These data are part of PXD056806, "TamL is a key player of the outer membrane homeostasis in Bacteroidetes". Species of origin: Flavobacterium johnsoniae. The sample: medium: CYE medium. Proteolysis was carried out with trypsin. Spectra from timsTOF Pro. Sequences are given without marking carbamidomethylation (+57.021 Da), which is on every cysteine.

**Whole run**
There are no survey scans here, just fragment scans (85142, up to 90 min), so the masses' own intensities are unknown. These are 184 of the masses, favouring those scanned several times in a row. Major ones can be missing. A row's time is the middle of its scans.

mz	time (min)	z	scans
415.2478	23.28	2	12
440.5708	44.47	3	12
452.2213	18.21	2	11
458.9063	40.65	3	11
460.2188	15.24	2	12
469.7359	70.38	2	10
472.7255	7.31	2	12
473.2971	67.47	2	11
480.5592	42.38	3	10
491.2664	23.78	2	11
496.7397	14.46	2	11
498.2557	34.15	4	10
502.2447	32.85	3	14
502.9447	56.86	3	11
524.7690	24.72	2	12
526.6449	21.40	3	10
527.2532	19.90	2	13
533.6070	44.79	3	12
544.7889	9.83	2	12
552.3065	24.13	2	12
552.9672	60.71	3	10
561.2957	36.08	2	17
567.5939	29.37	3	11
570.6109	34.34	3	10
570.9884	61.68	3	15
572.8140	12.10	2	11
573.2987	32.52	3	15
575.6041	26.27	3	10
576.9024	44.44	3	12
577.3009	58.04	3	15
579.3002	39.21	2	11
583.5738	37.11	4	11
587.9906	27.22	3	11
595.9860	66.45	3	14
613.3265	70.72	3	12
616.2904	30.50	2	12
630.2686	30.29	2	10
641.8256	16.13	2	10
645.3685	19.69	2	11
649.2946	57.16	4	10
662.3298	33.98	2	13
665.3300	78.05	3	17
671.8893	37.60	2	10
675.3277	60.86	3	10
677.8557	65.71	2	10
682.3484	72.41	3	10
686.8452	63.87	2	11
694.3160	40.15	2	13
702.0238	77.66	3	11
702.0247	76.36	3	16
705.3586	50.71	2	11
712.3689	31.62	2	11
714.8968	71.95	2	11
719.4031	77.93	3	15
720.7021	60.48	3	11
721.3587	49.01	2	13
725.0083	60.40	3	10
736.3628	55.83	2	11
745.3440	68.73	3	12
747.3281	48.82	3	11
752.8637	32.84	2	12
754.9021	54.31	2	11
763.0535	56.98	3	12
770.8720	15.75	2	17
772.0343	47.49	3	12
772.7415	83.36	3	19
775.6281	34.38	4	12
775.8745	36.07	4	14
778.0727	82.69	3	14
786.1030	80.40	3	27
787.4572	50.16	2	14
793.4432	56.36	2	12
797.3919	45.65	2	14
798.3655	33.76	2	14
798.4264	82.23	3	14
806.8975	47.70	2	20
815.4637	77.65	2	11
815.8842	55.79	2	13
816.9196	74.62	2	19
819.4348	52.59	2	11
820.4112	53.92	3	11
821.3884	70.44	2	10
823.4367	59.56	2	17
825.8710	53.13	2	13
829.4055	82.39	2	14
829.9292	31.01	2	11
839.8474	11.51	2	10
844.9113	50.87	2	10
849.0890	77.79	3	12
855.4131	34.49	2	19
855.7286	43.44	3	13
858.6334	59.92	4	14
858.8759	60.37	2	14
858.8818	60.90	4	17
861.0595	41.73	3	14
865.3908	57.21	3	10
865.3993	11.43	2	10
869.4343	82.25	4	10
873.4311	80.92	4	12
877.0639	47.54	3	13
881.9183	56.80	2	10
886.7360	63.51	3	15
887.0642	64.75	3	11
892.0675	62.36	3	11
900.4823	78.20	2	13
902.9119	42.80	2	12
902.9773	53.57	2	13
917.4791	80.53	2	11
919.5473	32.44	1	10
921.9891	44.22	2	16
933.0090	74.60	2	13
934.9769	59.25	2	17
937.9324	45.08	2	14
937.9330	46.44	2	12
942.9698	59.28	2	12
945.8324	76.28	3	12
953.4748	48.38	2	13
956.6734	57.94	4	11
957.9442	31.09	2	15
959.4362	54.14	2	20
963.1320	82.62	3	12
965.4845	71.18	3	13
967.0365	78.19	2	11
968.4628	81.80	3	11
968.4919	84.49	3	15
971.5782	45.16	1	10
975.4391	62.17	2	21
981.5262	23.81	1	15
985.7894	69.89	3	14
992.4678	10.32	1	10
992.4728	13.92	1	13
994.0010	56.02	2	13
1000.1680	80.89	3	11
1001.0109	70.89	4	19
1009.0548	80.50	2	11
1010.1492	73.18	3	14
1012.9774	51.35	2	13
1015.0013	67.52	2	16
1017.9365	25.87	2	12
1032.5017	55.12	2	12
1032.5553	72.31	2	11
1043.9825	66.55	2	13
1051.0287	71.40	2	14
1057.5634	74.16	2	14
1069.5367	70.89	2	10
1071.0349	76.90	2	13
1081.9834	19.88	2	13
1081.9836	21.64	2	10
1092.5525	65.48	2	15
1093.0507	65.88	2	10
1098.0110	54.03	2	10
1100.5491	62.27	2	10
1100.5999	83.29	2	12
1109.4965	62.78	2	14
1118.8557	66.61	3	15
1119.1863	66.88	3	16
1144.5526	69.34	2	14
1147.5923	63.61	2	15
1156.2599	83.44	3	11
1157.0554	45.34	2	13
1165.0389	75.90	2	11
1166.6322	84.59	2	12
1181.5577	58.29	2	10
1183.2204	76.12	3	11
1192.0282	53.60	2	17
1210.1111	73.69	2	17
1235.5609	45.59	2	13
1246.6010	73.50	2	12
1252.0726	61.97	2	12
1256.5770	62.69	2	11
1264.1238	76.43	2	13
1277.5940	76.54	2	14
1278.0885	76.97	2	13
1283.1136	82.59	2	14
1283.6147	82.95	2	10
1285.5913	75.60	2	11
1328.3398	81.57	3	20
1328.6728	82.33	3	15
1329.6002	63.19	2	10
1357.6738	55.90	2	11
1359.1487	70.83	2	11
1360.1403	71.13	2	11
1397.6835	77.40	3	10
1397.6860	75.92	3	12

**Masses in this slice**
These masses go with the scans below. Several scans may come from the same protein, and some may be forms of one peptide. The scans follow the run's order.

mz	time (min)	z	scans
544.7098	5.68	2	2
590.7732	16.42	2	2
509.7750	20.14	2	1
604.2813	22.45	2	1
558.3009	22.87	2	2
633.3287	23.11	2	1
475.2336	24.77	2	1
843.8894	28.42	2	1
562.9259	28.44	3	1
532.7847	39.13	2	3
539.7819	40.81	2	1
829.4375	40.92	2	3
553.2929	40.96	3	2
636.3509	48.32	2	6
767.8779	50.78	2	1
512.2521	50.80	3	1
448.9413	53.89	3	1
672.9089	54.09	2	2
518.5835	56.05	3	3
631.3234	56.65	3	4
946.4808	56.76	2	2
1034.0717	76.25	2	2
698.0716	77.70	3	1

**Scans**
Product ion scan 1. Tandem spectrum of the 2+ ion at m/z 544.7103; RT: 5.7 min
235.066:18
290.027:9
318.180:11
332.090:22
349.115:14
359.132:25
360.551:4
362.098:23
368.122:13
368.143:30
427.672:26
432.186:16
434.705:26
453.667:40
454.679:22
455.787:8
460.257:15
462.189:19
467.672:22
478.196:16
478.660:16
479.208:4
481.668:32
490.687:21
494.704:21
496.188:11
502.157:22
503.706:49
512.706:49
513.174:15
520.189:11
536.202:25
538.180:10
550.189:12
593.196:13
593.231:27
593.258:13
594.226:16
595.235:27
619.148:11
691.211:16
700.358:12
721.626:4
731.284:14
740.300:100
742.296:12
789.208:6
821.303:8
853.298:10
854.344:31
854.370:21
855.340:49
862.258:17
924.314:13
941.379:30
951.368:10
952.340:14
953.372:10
Assigned peaks: 318.180 = y3 +GNK, 593.231 = y5 +DC, 740.300 = y6 +F, 854.344 = y7 +N, 427.672 = y7++, 941.379 = y8 +S, 349.115 = b3 +M(ox)SN, 496.188 = b4 +F, 462.189 = y8-H2O++, 332.090 = b3-NH3, 432.186 = b4-CH4SO, 593.196 = b5-H2O, 924.314 = b8-H2O, 512.706 = prec-CH4SO++, 536.202 = prec-NH3++
ID: M(ox)SNFDCGNK
Confidence in the match: high, 99%
Close rivals: n/a
Source protein: Lipid/polyisoprenoid-binding YceI-like domain-containing protein (SAMN05444388_101125, A0A1M5FVG6)

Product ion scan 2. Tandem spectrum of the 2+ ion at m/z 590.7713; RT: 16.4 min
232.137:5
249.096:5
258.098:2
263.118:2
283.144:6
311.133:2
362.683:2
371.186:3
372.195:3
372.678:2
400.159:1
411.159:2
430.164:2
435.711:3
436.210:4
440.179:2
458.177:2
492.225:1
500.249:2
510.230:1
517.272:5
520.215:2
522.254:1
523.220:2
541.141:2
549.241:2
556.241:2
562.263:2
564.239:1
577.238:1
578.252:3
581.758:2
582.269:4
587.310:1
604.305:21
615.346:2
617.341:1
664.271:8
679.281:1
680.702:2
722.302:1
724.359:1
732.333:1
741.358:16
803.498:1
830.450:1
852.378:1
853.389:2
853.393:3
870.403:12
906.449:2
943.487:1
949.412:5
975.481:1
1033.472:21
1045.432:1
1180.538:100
Assigned peaks: 232.137 = y2 +GR, 517.272 = y5 +GID, 604.305 = y6 +S, 741.358 = y7 +H, 371.186 = y7++, 870.403 = y8 +E, 435.711 = y8++, 1033.472 = y9 +Y, 440.179 = b3 +FYE, 577.238 = b4 +H, 664.271 = b5 +S, 949.412 = b8 +GID, 500.249 = y5-NH3, 853.389 = y8-NH3, 283.144 = a2, 549.241 = a4, 581.758 = prec-H2O++, 582.269 = prec-NH3++, 1180.538 = prec, 411.159 = internal EHSG
ID: FYEHSGIDGR
Confidence in the match: high, 99%
Close rivals: n/a
Source protein: Penicillin-binding protein 1A (mrcA, Q8KRN9)

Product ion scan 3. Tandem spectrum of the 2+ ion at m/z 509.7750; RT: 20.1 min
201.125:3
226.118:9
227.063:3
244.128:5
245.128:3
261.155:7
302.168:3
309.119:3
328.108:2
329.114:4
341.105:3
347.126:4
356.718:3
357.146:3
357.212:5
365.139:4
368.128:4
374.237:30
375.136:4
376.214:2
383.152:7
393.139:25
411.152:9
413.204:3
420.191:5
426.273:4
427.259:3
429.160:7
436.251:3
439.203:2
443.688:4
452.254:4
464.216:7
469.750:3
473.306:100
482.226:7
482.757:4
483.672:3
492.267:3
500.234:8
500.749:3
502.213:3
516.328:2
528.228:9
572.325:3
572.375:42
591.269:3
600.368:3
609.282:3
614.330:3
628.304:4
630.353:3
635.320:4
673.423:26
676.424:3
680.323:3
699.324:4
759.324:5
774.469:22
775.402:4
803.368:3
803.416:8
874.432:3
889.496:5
Assigned peaks: 261.155 = y2 +NK, 374.237 = y3 +I, 473.306 = y4 +V, 572.375 = y5 +V, 673.423 = y6 +T, 774.469 = y7 +T, 889.496 = y8 +D, 244.128 = y2-NH3, 357.212 = y3-NH3, 227.063 = b2-H2O, 429.160 = b4-H2O, 528.228 = b5-H2O, 201.125 = internal TV, 302.168 = internal TTV
ID: EDTTVVINK
Confidence in the match: high, 99%
Close rivals: n/a
Source protein: Lipid/polyisoprenoid-binding YceI-like domain-containing protein (SAMN05444388_101125, A0A1M5FVG6)

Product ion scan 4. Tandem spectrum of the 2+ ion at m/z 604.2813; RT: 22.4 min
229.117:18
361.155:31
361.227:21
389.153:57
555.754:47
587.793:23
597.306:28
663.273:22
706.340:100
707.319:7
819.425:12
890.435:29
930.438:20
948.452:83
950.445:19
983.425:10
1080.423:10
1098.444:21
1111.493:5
Assigned peaks: 706.340 = y6, 819.425 = y7 +I, 948.452 = y8 +E, 389.153 = b3 +VCE, 930.438 = y8-H2O, 361.155 = a3
ID: VCEICANSVR
Confidence in the match: fairly high, 90%
Close rivals: n/a
Source protein: Recombination protein RecR (recR, A5FN24)

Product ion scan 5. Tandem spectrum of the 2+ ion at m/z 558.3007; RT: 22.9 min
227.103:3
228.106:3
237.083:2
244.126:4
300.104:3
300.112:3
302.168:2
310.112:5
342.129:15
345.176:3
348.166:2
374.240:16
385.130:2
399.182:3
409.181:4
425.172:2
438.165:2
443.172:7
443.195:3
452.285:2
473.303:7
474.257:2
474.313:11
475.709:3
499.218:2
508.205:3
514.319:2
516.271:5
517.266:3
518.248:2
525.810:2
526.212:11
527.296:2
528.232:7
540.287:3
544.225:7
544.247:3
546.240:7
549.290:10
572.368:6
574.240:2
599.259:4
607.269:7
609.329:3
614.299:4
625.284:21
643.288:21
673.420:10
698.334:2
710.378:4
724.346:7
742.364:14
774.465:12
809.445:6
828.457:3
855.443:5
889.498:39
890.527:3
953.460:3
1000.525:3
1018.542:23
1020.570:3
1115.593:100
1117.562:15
Against scan 3, the neutral mass is about 97.05 Da heavier. Shared peaks include scan 3's y3, y4, y5, y6, y7 and y8.
Assigned peaks: 374.240 = y3 +INK, 473.303 = y4 +V, 572.368 = y5 +V, 673.420 = y6 +T, 774.465 = y7 +T, 889.498 = y8 +D, 1018.542 = y9 +E, 227.103 = b2 +PE, 342.129 = b3 +D, 443.172 = b4 +T, 544.225 = b5 +T, 643.288 = b6 +V, 742.364 = b7 +V, 855.443 = b8 +I, 244.126 = y2-NH3, 1000.525 = y9-H2O, 425.172 = b4-H2O, 526.212 = b5-H2O, 625.284 = b6-H2O, 724.346 = b7-H2O, 549.290 = prec-H2O++, 1115.593 = prec, 302.168 = internal TTV
ID: PEDTTVVINK
Confidence in the match: high, 99%
Close rivals: n/a
Source protein: Lipid/polyisoprenoid-binding YceI-like domain-containing protein (SAMN05444388_101125, A0A1M5FVG6)

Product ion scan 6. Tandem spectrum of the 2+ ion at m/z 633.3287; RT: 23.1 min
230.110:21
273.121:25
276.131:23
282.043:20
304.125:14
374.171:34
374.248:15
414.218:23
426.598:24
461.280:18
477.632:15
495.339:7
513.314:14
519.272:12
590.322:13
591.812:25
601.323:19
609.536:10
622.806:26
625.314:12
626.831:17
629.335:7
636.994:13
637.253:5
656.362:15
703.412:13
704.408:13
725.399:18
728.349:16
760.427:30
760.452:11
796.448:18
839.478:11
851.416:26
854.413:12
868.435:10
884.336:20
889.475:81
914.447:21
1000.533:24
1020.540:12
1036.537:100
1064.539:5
Assigned peaks: 374.248 = y3 +ARK, 461.280 = y4 +S, 590.322 = y5 +E, 703.412 = y6 +L, 760.427 = y7 +G, 889.475 = y8 +E, 1036.537 = y9 +F, 230.110 = b2 +TQ
ID: TQFEGLESARK
Confidence in the match: high, 99%
Close rivals: n/a
Source protein: DNA ligase (ligA, A5FE87)

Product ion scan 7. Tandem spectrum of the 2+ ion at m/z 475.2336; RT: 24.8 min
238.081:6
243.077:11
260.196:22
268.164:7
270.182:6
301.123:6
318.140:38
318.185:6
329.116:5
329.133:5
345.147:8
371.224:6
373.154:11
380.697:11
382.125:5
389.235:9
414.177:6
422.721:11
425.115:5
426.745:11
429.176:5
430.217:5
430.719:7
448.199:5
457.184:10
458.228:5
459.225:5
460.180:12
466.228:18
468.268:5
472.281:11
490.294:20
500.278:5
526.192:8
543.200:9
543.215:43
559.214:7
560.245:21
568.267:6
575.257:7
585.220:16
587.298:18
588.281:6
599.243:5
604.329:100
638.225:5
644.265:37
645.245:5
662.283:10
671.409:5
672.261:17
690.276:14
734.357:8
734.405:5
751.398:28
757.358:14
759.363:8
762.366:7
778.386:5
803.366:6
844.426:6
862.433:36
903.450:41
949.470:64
Assigned peaks: none
ID: no peptide assigned

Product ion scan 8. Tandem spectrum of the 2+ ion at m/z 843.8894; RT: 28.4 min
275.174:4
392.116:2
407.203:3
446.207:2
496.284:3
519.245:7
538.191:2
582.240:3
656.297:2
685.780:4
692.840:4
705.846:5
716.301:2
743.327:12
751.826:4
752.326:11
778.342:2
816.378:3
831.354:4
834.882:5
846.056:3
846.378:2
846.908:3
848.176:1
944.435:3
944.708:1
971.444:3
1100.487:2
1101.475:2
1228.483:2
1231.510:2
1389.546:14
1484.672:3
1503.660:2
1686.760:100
Assigned peaks: 275.174 = y3 +AGK, 519.245 = y5 +ED, 656.297 = y6 +H, 743.327 = y7 +S, 971.444 = y9 +EV, 1100.487 = y10 +E, 1389.546 = y12 +CE, 751.826 = y13++ +I, 944.435 = b8, 778.342 = y14-H2O++, 834.882 = prec-H2O++, 1686.760 = prec
ID: IAICEEEVSHEDAGK
Confidence in the match: high, 99%
Close rivals: n/a
Source protein: Sodium/hydrogen exchanger (Fjoh_4708, A5FAS1)

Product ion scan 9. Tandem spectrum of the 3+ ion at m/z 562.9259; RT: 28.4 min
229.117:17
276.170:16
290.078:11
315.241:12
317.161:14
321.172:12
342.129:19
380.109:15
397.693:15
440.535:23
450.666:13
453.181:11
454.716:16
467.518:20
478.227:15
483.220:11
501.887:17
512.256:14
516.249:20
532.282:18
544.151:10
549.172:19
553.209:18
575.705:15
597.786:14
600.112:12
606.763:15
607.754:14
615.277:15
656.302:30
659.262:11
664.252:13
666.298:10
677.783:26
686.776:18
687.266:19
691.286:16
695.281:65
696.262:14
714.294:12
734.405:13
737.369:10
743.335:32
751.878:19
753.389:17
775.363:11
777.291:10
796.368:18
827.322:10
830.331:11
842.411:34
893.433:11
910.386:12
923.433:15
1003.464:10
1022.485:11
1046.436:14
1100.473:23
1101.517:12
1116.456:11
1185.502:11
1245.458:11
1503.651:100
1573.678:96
The same neutral mass as scan 8, in a different charge state and at about the same time. Shared peaks include scan 8's y6, y7 and y10.
Assigned peaks: 656.302 = y6, 743.335 = y7 +S, 842.411 = y8 +V, 1100.473 = y10 +EE, 615.277 = y11++ +E, 695.281 = y12++ +C, 1573.678 = y14 +AI, 606.763 = y11-NH3++, 686.776 = y12-NH3++
ID: IAICEEEVSHEDAGK
Confidence in the match: high, 99%
Close rivals: n/a
Source protein: Sodium/hydrogen exchanger (Fjoh_4708, A5FAS1)

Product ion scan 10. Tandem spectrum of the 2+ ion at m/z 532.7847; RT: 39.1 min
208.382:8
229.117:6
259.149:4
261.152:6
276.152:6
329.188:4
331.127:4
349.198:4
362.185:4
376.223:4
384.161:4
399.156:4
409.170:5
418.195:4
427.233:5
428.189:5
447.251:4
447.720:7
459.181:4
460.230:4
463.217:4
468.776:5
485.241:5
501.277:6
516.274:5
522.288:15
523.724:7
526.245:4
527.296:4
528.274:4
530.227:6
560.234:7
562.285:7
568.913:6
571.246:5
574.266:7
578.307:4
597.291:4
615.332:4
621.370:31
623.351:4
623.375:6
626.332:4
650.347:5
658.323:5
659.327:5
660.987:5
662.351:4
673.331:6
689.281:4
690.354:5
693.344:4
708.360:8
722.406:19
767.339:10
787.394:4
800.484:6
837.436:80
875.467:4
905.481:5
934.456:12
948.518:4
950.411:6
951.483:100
Assigned peaks: 276.152 = y2 +EK, 522.288 = y4 +FV, 621.370 = y5 +V, 722.406 = y6 +T, 837.436 = y7 +D, 951.483 = y8 +N, 690.354 = b6, 934.456 = y8-NH3, 526.245 = b5-NH3, 673.331 = b6-NH3, 662.351 = a6, 229.117 = internal VE, 331.127 = internal NDT, 463.217 = internal DTVF
ID: INDTVFVEK
Confidence in the match: high, 99%
Close rivals: n/a
Source protein: DNA ligase (ligA, A5FE87)

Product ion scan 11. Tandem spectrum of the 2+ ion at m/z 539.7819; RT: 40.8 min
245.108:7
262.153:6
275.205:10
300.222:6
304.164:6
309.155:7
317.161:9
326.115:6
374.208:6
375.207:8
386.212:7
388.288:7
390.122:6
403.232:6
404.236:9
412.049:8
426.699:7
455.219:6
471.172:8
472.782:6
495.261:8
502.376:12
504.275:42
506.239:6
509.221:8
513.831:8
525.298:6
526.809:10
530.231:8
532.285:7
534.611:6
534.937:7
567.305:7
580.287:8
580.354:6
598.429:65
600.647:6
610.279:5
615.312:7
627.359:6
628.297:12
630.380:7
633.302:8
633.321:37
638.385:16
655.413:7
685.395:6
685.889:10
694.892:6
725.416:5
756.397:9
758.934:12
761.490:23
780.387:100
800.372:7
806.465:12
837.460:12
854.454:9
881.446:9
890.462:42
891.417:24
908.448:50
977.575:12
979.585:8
Assigned peaks: 304.164 = y2 +ER, 403.232 = y3 +V, 504.275 = y4 +T, 633.321 = y5 +E, 317.161 = y5++, 780.387 = y6 +F, 908.448 = y7 +Q, 615.312 = y5-H2O, 891.417 = y7-NH3
ID: GIQFETVER
Confidence in the match: high, 99%
Close rivals: n/a
Source protein: DNA ligase (ligA, A5FE87)

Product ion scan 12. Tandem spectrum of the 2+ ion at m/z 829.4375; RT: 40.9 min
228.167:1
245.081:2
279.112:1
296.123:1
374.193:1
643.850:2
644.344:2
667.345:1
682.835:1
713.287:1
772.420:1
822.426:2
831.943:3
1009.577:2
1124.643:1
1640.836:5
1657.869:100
Assigned peaks: 1009.577 = y9, 643.850 = y11++ +YN, 772.420 = y14++ +SGL, 1657.869 = prec
ID: NSGLYNPIRNPEGVK
Confidence in the match: low, 60%
Close rivals: n/a
Source protein: Penicillin-binding protein 1A (mrcA, Q8KRN9), if the peptide is right

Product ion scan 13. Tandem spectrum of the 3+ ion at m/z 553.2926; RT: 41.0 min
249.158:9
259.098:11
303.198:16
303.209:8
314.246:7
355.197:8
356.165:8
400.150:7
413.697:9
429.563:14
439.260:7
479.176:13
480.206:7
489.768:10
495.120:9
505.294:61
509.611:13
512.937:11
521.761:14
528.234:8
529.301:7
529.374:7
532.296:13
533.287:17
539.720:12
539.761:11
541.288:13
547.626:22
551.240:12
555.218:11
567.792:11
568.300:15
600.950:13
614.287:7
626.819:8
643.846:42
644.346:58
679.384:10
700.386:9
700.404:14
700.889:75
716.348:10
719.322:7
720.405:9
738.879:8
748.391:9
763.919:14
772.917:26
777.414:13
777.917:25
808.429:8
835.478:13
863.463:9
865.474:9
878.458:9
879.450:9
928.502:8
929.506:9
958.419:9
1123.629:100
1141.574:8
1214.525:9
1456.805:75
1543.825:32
Assigned peaks: 303.198 = y3 +GVK, 529.301 = y5 +PE, 505.294 = y9++, 1123.629 = y10 +N, 643.846 = y11++ +Y, 700.386 = y12++ +L, 1456.805 = y13 +G, 1543.825 = y14 +S, 547.626 = prec-NH3+++, 644.346 = y11++ 13C
ID: NSGLYNPIRNPEGVK
Confidence in the match: high, 99%
Close rivals: n/a
Source protein: Penicillin-binding protein 1A (mrcA, Q8KRN9)

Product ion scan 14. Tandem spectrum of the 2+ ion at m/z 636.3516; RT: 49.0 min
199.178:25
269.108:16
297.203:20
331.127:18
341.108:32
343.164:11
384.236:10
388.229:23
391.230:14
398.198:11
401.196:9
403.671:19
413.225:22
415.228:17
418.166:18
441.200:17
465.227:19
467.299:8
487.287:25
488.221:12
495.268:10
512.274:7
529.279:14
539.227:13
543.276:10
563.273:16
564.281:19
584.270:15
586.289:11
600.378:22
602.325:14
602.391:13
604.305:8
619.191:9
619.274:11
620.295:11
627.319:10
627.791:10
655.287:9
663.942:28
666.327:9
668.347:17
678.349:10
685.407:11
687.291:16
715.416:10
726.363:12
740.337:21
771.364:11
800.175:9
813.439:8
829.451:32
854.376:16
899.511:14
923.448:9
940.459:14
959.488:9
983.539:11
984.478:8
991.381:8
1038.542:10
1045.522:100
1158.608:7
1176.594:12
Assigned peaks: 388.229 = y3 +VNR, 600.378 = y5 +LV, 715.416 = y6 +D, 829.451 = y7 +N, 415.228 = y7++, 1045.522 = y9 +SE, 1158.608 = y10 +I, 983.539 = b9, 655.287 = b6-NH3, 199.178 = a2
ID: LISENDLVVNR
Confidence in the match: high, 99%
Close rivals: n/a
Source protein: Zinc carboxypeptidase (SAMN05444388_11549, A0A1M5UZ78)

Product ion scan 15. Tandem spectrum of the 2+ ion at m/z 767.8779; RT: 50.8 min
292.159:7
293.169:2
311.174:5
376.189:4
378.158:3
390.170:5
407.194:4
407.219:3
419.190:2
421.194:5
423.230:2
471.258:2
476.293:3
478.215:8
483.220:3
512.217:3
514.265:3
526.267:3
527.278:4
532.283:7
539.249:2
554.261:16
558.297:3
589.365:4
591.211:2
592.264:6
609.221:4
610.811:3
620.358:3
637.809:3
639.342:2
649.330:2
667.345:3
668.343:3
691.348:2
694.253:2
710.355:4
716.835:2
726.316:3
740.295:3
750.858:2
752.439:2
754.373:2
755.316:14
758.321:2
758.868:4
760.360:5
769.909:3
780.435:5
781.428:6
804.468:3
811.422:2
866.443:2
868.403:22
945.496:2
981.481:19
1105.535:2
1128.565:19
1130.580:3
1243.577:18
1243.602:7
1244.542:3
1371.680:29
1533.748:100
Assigned peaks: 478.215 = y4, 592.264 = y5 +N, 755.316 = y6 +Y, 378.158 = y6++, 868.403 = y7 +L, 981.481 = y8 +I, 1128.565 = y9 +F, 1243.577 = y10 +D, 1371.680 = y11 +K, 407.194 = b3 +YKD, 554.261 = b4 +F, 667.345 = b5 +I, 780.435 = b6 +L, 390.170 = b3-NH3, 649.330 = b5-H2O, 526.267 = a4, 752.439 = a6, 758.868 = prec-H2O++, 376.189 = internal DFI
ID: YKDFILYNTDDK
Confidence in the match: high, 99%
Close rivals: n/a
Source protein: Lipid/polyisoprenoid-binding YceI-like domain-containing protein (SAMN05444388_101125, A0A1M5FVG6)

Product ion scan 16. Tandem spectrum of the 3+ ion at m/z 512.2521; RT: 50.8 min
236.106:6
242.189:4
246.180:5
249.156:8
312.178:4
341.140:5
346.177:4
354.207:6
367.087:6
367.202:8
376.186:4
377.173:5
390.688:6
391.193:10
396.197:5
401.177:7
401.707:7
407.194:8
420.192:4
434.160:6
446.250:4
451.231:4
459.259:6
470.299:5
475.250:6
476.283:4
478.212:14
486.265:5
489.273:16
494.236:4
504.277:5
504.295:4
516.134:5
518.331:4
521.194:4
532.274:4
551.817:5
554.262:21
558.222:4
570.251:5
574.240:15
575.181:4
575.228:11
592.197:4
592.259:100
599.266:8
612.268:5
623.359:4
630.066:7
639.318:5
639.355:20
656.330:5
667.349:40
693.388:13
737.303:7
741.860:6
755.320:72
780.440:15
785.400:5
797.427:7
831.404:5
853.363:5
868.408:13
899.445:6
Same neutral mass as scan 15, in a different charge state and at about the same time. Shared peaks include that scan's b3, b4, b5, b6, y4, y5, y6 and y7.
Assigned peaks: 377.173 = y3 +DDK, 478.212 = y4 +T, 592.259 = y5 +N, 755.320 = y6 +Y, 868.408 = y7 +L, 407.194 = b3 +YKD, 554.262 = b4 +F, 667.349 = b5 +I, 780.440 = b6 +L, 574.240 = y5-H2O, 575.228 = y5-NH3, 737.303 = y6-H2O, 639.355 = a5, 376.186 = internal DFI, 489.273 = internal DFIL
ID: YKDFILYNTDDK
Confidence in the match: high, 99%
Close rivals: n/a
Source protein: Lipid/polyisoprenoid-binding YceI-like domain-containing protein (SAMN05444388_101125, A0A1M5FVG6)

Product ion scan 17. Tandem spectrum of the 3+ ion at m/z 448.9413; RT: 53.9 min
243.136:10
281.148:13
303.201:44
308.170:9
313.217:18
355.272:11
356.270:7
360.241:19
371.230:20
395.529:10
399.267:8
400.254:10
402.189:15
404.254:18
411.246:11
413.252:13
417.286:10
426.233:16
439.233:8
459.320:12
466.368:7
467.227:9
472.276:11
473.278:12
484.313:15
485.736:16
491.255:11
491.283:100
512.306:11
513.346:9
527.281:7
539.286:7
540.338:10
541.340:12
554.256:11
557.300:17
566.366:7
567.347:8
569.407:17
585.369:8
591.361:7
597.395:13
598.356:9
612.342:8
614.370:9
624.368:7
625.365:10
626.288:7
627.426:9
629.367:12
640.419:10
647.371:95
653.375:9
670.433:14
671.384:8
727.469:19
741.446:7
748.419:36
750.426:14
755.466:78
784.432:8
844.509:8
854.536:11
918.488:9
Assigned peaks: 303.201 = y3 +VGK, 404.254 = y4 +T, 491.283 = y5 +S, 647.371 = y7 +GV, 748.419 = y8 +T, 411.246 = y12+++, 355.272 = b3 +IKI, 484.313 = b4 +E, 597.395 = b5 +I, 755.466 = b7 +TG, 854.536 = b8 +V, 473.278 = y5-H2O, 629.367 = y7-H2O, 569.407 = a5, 727.469 = a7, 243.136 = internal IE, 371.230 = internal KIE
ID: IKIEITGVSTVGK
Confidence in the match: high, 99%
Close rivals: n/a
Source protein: Lipid/polyisoprenoid-binding YceI-like domain-containing protein (SAMN05444388_101125, A0A1M5FVG6)

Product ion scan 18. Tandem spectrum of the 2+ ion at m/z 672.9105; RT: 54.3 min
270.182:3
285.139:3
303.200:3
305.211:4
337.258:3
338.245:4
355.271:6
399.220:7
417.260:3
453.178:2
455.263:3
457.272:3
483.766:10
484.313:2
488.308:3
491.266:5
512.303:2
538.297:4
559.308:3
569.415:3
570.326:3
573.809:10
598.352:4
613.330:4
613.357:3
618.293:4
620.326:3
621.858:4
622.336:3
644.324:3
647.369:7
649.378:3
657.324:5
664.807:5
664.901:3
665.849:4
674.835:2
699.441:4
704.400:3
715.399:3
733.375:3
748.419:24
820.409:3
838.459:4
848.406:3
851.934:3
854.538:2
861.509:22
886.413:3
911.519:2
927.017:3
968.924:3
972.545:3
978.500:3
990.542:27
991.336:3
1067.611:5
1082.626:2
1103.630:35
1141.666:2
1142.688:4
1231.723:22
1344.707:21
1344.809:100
The same neutral mass as scan 17, at another charge and at about the same time. Shared peaks include scan 17's b3, b4, b8, y3, y7 and y8.
Assigned peaks: 303.200 = y3 +VGK, 647.369 = y7, 748.419 = y8 +T, 861.509 = y9 +I, 990.542 = y10 +E, 1103.630 = y11 +I, 1231.723 = y12 +K, 355.271 = b3 +IKI, 484.313 = b4 +E, 854.538 = b8, 1141.666 = b11 +STV, 972.545 = y10-H2O, 337.258 = b3-H2O, 338.245 = b3-NH3, 1344.809 = prec
ID: IKIEITGVSTVGK
Confidence in the match: high, 99%
Close rivals: n/a
Source protein: Lipid/polyisoprenoid-binding YceI-like domain-containing protein (SAMN05444388_101125, A0A1M5FVG6)

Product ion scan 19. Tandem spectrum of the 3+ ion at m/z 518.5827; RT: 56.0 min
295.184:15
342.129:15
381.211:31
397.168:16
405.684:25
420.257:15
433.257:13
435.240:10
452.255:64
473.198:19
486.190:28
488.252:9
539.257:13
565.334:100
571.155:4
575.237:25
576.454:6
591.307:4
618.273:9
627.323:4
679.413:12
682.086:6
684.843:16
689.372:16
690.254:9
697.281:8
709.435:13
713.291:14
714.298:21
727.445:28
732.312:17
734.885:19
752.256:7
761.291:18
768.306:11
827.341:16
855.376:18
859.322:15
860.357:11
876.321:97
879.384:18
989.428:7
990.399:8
Assigned peaks: 381.211 = y3 +SFK, 452.255 = y4 +A, 565.334 = y5 +I, 761.291 = b7, 876.321 = b8 +D
ID: DADKSEDDIIASFK
Confidence in the match: fairly high, 90%
Close rivals: n/a
Source protein: Penicillin-binding protein 1A (mrcA, Q8KRN9)

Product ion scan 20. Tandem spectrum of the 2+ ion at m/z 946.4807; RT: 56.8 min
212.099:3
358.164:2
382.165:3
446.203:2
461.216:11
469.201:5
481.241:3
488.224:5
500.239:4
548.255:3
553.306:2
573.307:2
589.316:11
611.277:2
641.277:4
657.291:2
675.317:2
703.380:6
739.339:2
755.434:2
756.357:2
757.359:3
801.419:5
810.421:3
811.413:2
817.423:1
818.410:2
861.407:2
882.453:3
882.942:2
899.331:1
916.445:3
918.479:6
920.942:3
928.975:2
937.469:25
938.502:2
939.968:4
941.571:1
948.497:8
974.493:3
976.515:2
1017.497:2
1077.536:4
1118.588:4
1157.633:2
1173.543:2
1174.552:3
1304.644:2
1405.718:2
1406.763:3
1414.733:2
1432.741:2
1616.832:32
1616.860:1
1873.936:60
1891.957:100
Assigned peaks: 461.216 = y4, 589.316 = y5 +K, 817.423 = y7 +DI, 918.479 = y8 +T, 1118.588 = y10 +SI, 1405.718 = y13 +STV, 703.380 = y13++, 1616.832 = y15 +PN, 882.453 = y16++ +F, 675.317 = b6, 861.407 = b8 +VS, 974.493 = b9 +I, 657.291 = b6-H2O, 756.357 = b7-H2O, 757.359 = b7-NH3, 1173.543 = b11-NH3, 1414.733 = b13-NH3, 937.469 = prec-H2O++, 1891.957 = prec, 446.203 = internal FPNS
ID: QFPNSTVSITDIKPCGK
Confidence in the match: high, 99%
Close rivals: n/a
Source protein: Lipid/polyisoprenoid-binding YceI-like domain-containing protein (SAMN05444388_101125, A0A1M5FVG6)

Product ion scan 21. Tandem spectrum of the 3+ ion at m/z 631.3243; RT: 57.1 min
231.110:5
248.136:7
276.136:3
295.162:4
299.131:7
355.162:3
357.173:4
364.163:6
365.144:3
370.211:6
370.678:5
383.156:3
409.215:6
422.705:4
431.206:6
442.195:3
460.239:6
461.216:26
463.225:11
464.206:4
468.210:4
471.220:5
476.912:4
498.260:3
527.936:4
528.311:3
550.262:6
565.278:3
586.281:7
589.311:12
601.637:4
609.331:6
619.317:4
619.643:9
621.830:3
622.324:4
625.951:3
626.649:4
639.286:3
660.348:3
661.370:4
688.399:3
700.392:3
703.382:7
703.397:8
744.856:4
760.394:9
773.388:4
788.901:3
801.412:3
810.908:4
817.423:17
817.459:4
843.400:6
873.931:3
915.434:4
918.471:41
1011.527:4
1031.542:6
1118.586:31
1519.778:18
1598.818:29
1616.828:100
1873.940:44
The same neutral mass as scan 20, at another charge and at about the same time. The peaks in common include that scan's y4, y5, y7, y8, y10 and y15.
Assigned peaks: 364.163 = y3 +CGK, 461.216 = y4 +P, 231.110 = y4++, 589.311 = y5 +K, 295.162 = y5++, 817.423 = y7 +DI, 409.215 = y7++, 918.471 = y8 +T, 1031.542 = y9 +I, 1118.586 = y10 +S, 609.331 = y11++ +V, 1519.778 = y14 +NST, 760.394 = y14++, 1616.828 = y15 +P, 276.136 = b2 +QF, 1598.818 = y15-H2O, 873.931 = y16-NH3++, 843.400 = b8-H2O, 248.136 = a2, 586.281 = internal PNSTVS
ID: QFPNSTVSITDIKPCGK
Confidence in the match: high, 99%
Close rivals: n/a
Source protein: Lipid/polyisoprenoid-binding YceI-like domain-containing protein (SAMN05444388_101125, A0A1M5FVG6)

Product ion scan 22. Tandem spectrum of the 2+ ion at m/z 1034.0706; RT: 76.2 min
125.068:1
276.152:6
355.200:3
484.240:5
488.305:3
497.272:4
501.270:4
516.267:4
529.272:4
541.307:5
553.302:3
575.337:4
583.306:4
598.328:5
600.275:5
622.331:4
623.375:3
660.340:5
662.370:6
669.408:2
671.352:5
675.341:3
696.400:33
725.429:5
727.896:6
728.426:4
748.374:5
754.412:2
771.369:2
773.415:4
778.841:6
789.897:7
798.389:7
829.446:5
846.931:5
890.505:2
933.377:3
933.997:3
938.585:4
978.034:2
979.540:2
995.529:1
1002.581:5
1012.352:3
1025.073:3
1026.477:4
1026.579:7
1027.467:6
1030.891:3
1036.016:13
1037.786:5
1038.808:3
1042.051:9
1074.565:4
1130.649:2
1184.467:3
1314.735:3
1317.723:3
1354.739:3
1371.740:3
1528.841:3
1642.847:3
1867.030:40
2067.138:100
Assigned peaks: 276.152 = y2 +EK, 488.305 = y4 +LV, 575.337 = y5 +S, 662.370 = y6 +S, 1002.581 = y9 +LNI, 1130.649 = y10 +Q, 1314.735 = y12 +PS, 1371.740 = y13 +G, 1867.030 = y18, 933.997 = y18++, 696.400 = b7, 1354.739 = y13-NH3, 1025.073 = prec-H2O++, 2067.138 = prec
ID: ISPIEGVGPSQLNISSLVEK
Confidence in the match: fairly high, 90%
Close rivals: n/a
Source protein: Recombination protein RecR (recR, A5FN24)

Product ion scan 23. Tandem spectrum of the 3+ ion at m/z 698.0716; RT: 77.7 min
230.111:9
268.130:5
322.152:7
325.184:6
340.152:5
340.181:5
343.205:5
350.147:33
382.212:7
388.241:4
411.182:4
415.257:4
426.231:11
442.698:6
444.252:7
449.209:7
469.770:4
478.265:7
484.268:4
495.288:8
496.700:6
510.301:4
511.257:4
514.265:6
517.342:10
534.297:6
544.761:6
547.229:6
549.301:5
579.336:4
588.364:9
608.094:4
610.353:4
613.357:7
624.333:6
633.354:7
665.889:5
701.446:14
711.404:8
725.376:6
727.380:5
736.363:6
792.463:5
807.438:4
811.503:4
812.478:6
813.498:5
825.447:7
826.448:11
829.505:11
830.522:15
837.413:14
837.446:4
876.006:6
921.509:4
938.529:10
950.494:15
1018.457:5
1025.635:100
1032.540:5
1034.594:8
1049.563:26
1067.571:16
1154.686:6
Assigned peaks: 517.342 = y5, 588.364 = y6 +A, 701.446 = y7 +L, 829.505 = y8 +Q, 415.257 = y8++, 1025.635 = y10 +PV, 1154.686 = y11 +E, 230.111 = b3 +TGA, 444.252 = b5 +IT, 711.404 = b8 +PVA, 825.447 = b9 +N, 938.529 = b10 +L, 1067.571 = b11 +E, 811.503 = y8-H2O, 812.478 = y8-NH3, 325.184 = b4-H2O, 426.231 = b5-H2O, 807.438 = b9-H2O, 921.509 = b10-NH3, 1049.563 = b11-H2O, 495.288 = internal PVANL, 624.333 = internal PVANLE
ID: TGAITPVANLEPVQLAGTIVK
Confidence in the match: high, 99%
Close rivals: n/a
Source protein: DNA ligase (ligA, A5FE87)

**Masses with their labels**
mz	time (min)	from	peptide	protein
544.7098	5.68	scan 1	M(ox)SNFDCGNK	Lipid/polyisoprenoid-binding YceI-like domain-containing protein (A0A1M5FVG6)
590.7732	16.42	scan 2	FYEHSGIDGR	mrcA
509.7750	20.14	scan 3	EDTTVVINK	Lipid/polyisoprenoid-binding YceI-like domain-containing protein (A0A1M5FVG6)
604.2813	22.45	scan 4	VCEICANSVR	recR
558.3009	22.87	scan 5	PEDTTVVINK	Lipid/polyisoprenoid-binding YceI-like domain-containing protein (A0A1M5FVG6)
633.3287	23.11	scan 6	TQFEGLESARK	ligA
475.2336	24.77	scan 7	unknown	-
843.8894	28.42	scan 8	IAICEEEVSHEDAGK	Sodium/hydrogen exchanger (A5FAS1)
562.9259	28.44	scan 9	IAICEEEVSHEDAGK	Sodium/hydrogen exchanger (A5FAS1)
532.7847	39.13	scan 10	INDTVFVEK	ligA
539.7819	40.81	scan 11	GIQFETVER	ligA
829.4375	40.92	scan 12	NSGLYNPIRNPEGVK (uncertain)	mrcA, if the peptide is right
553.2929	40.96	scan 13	NSGLYNPIRNPEGVK	mrcA
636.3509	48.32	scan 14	LISENDLVVNR	Zinc carboxypeptidase (A0A1M5UZ78)
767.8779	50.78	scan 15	YKDFILYNTDDK	Lipid/polyisoprenoid-binding YceI-like domain-containing protein (A0A1M5FVG6)
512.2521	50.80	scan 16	YKDFILYNTDDK	Lipid/polyisoprenoid-binding YceI-like domain-containing protein (A0A1M5FVG6)
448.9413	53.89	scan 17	IKIEITGVSTVGK	Lipid/polyisoprenoid-binding YceI-like domain-containing protein (A0A1M5FVG6)
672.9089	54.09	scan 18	IKIEITGVSTVGK	Lipid/polyisoprenoid-binding YceI-like domain-containing protein (A0A1M5FVG6)
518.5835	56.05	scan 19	DADKSEDDIIASFK	mrcA
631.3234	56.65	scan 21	QFPNSTVSITDIKPCGK	Lipid/polyisoprenoid-binding YceI-like domain-containing protein (A0A1M5FVG6)
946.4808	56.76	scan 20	QFPNSTVSITDIKPCGK	Lipid/polyisoprenoid-binding YceI-like domain-containing protein (A0A1M5FVG6)
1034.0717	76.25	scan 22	ISPIEGVGPSQLNISSLVEK	recR
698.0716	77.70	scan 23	TGAITPVANLEPVQLAGTIVK	ligA

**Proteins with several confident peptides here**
- Scans 1, 3, 5, 15, 16, 17, 18, 20 and 21: 6 peptides of Lipid/polyisoprenoid-binding YceI-like domain-containing protein (SAMN05444388_101125, A0A1M5FVG6). These scans cover residues 27-49, 78-86, 100-116 and 133-144 of its 183 residues.
- Scans 2, 13 and 19: 3 peptides of Penicillin-binding protein 1A (mrcA, Q8KRN9). These scans cover residues 105-114, 221-235 and 379-392 of its 768 residues. Scan 12 may belong here too.
- Scans 4 and 22: 2 peptides of Recombination protein RecR (recR, A5FN24). These scans cover residues 69-78 and 112-131 of its 206 residues.
- Scans 6, 10, 11 and 23: 4 peptides of DNA ligase (ligA, A5FE87). These scans cover residues 233-243, 329-349, 366-374 and 575-583 of its 668 residues.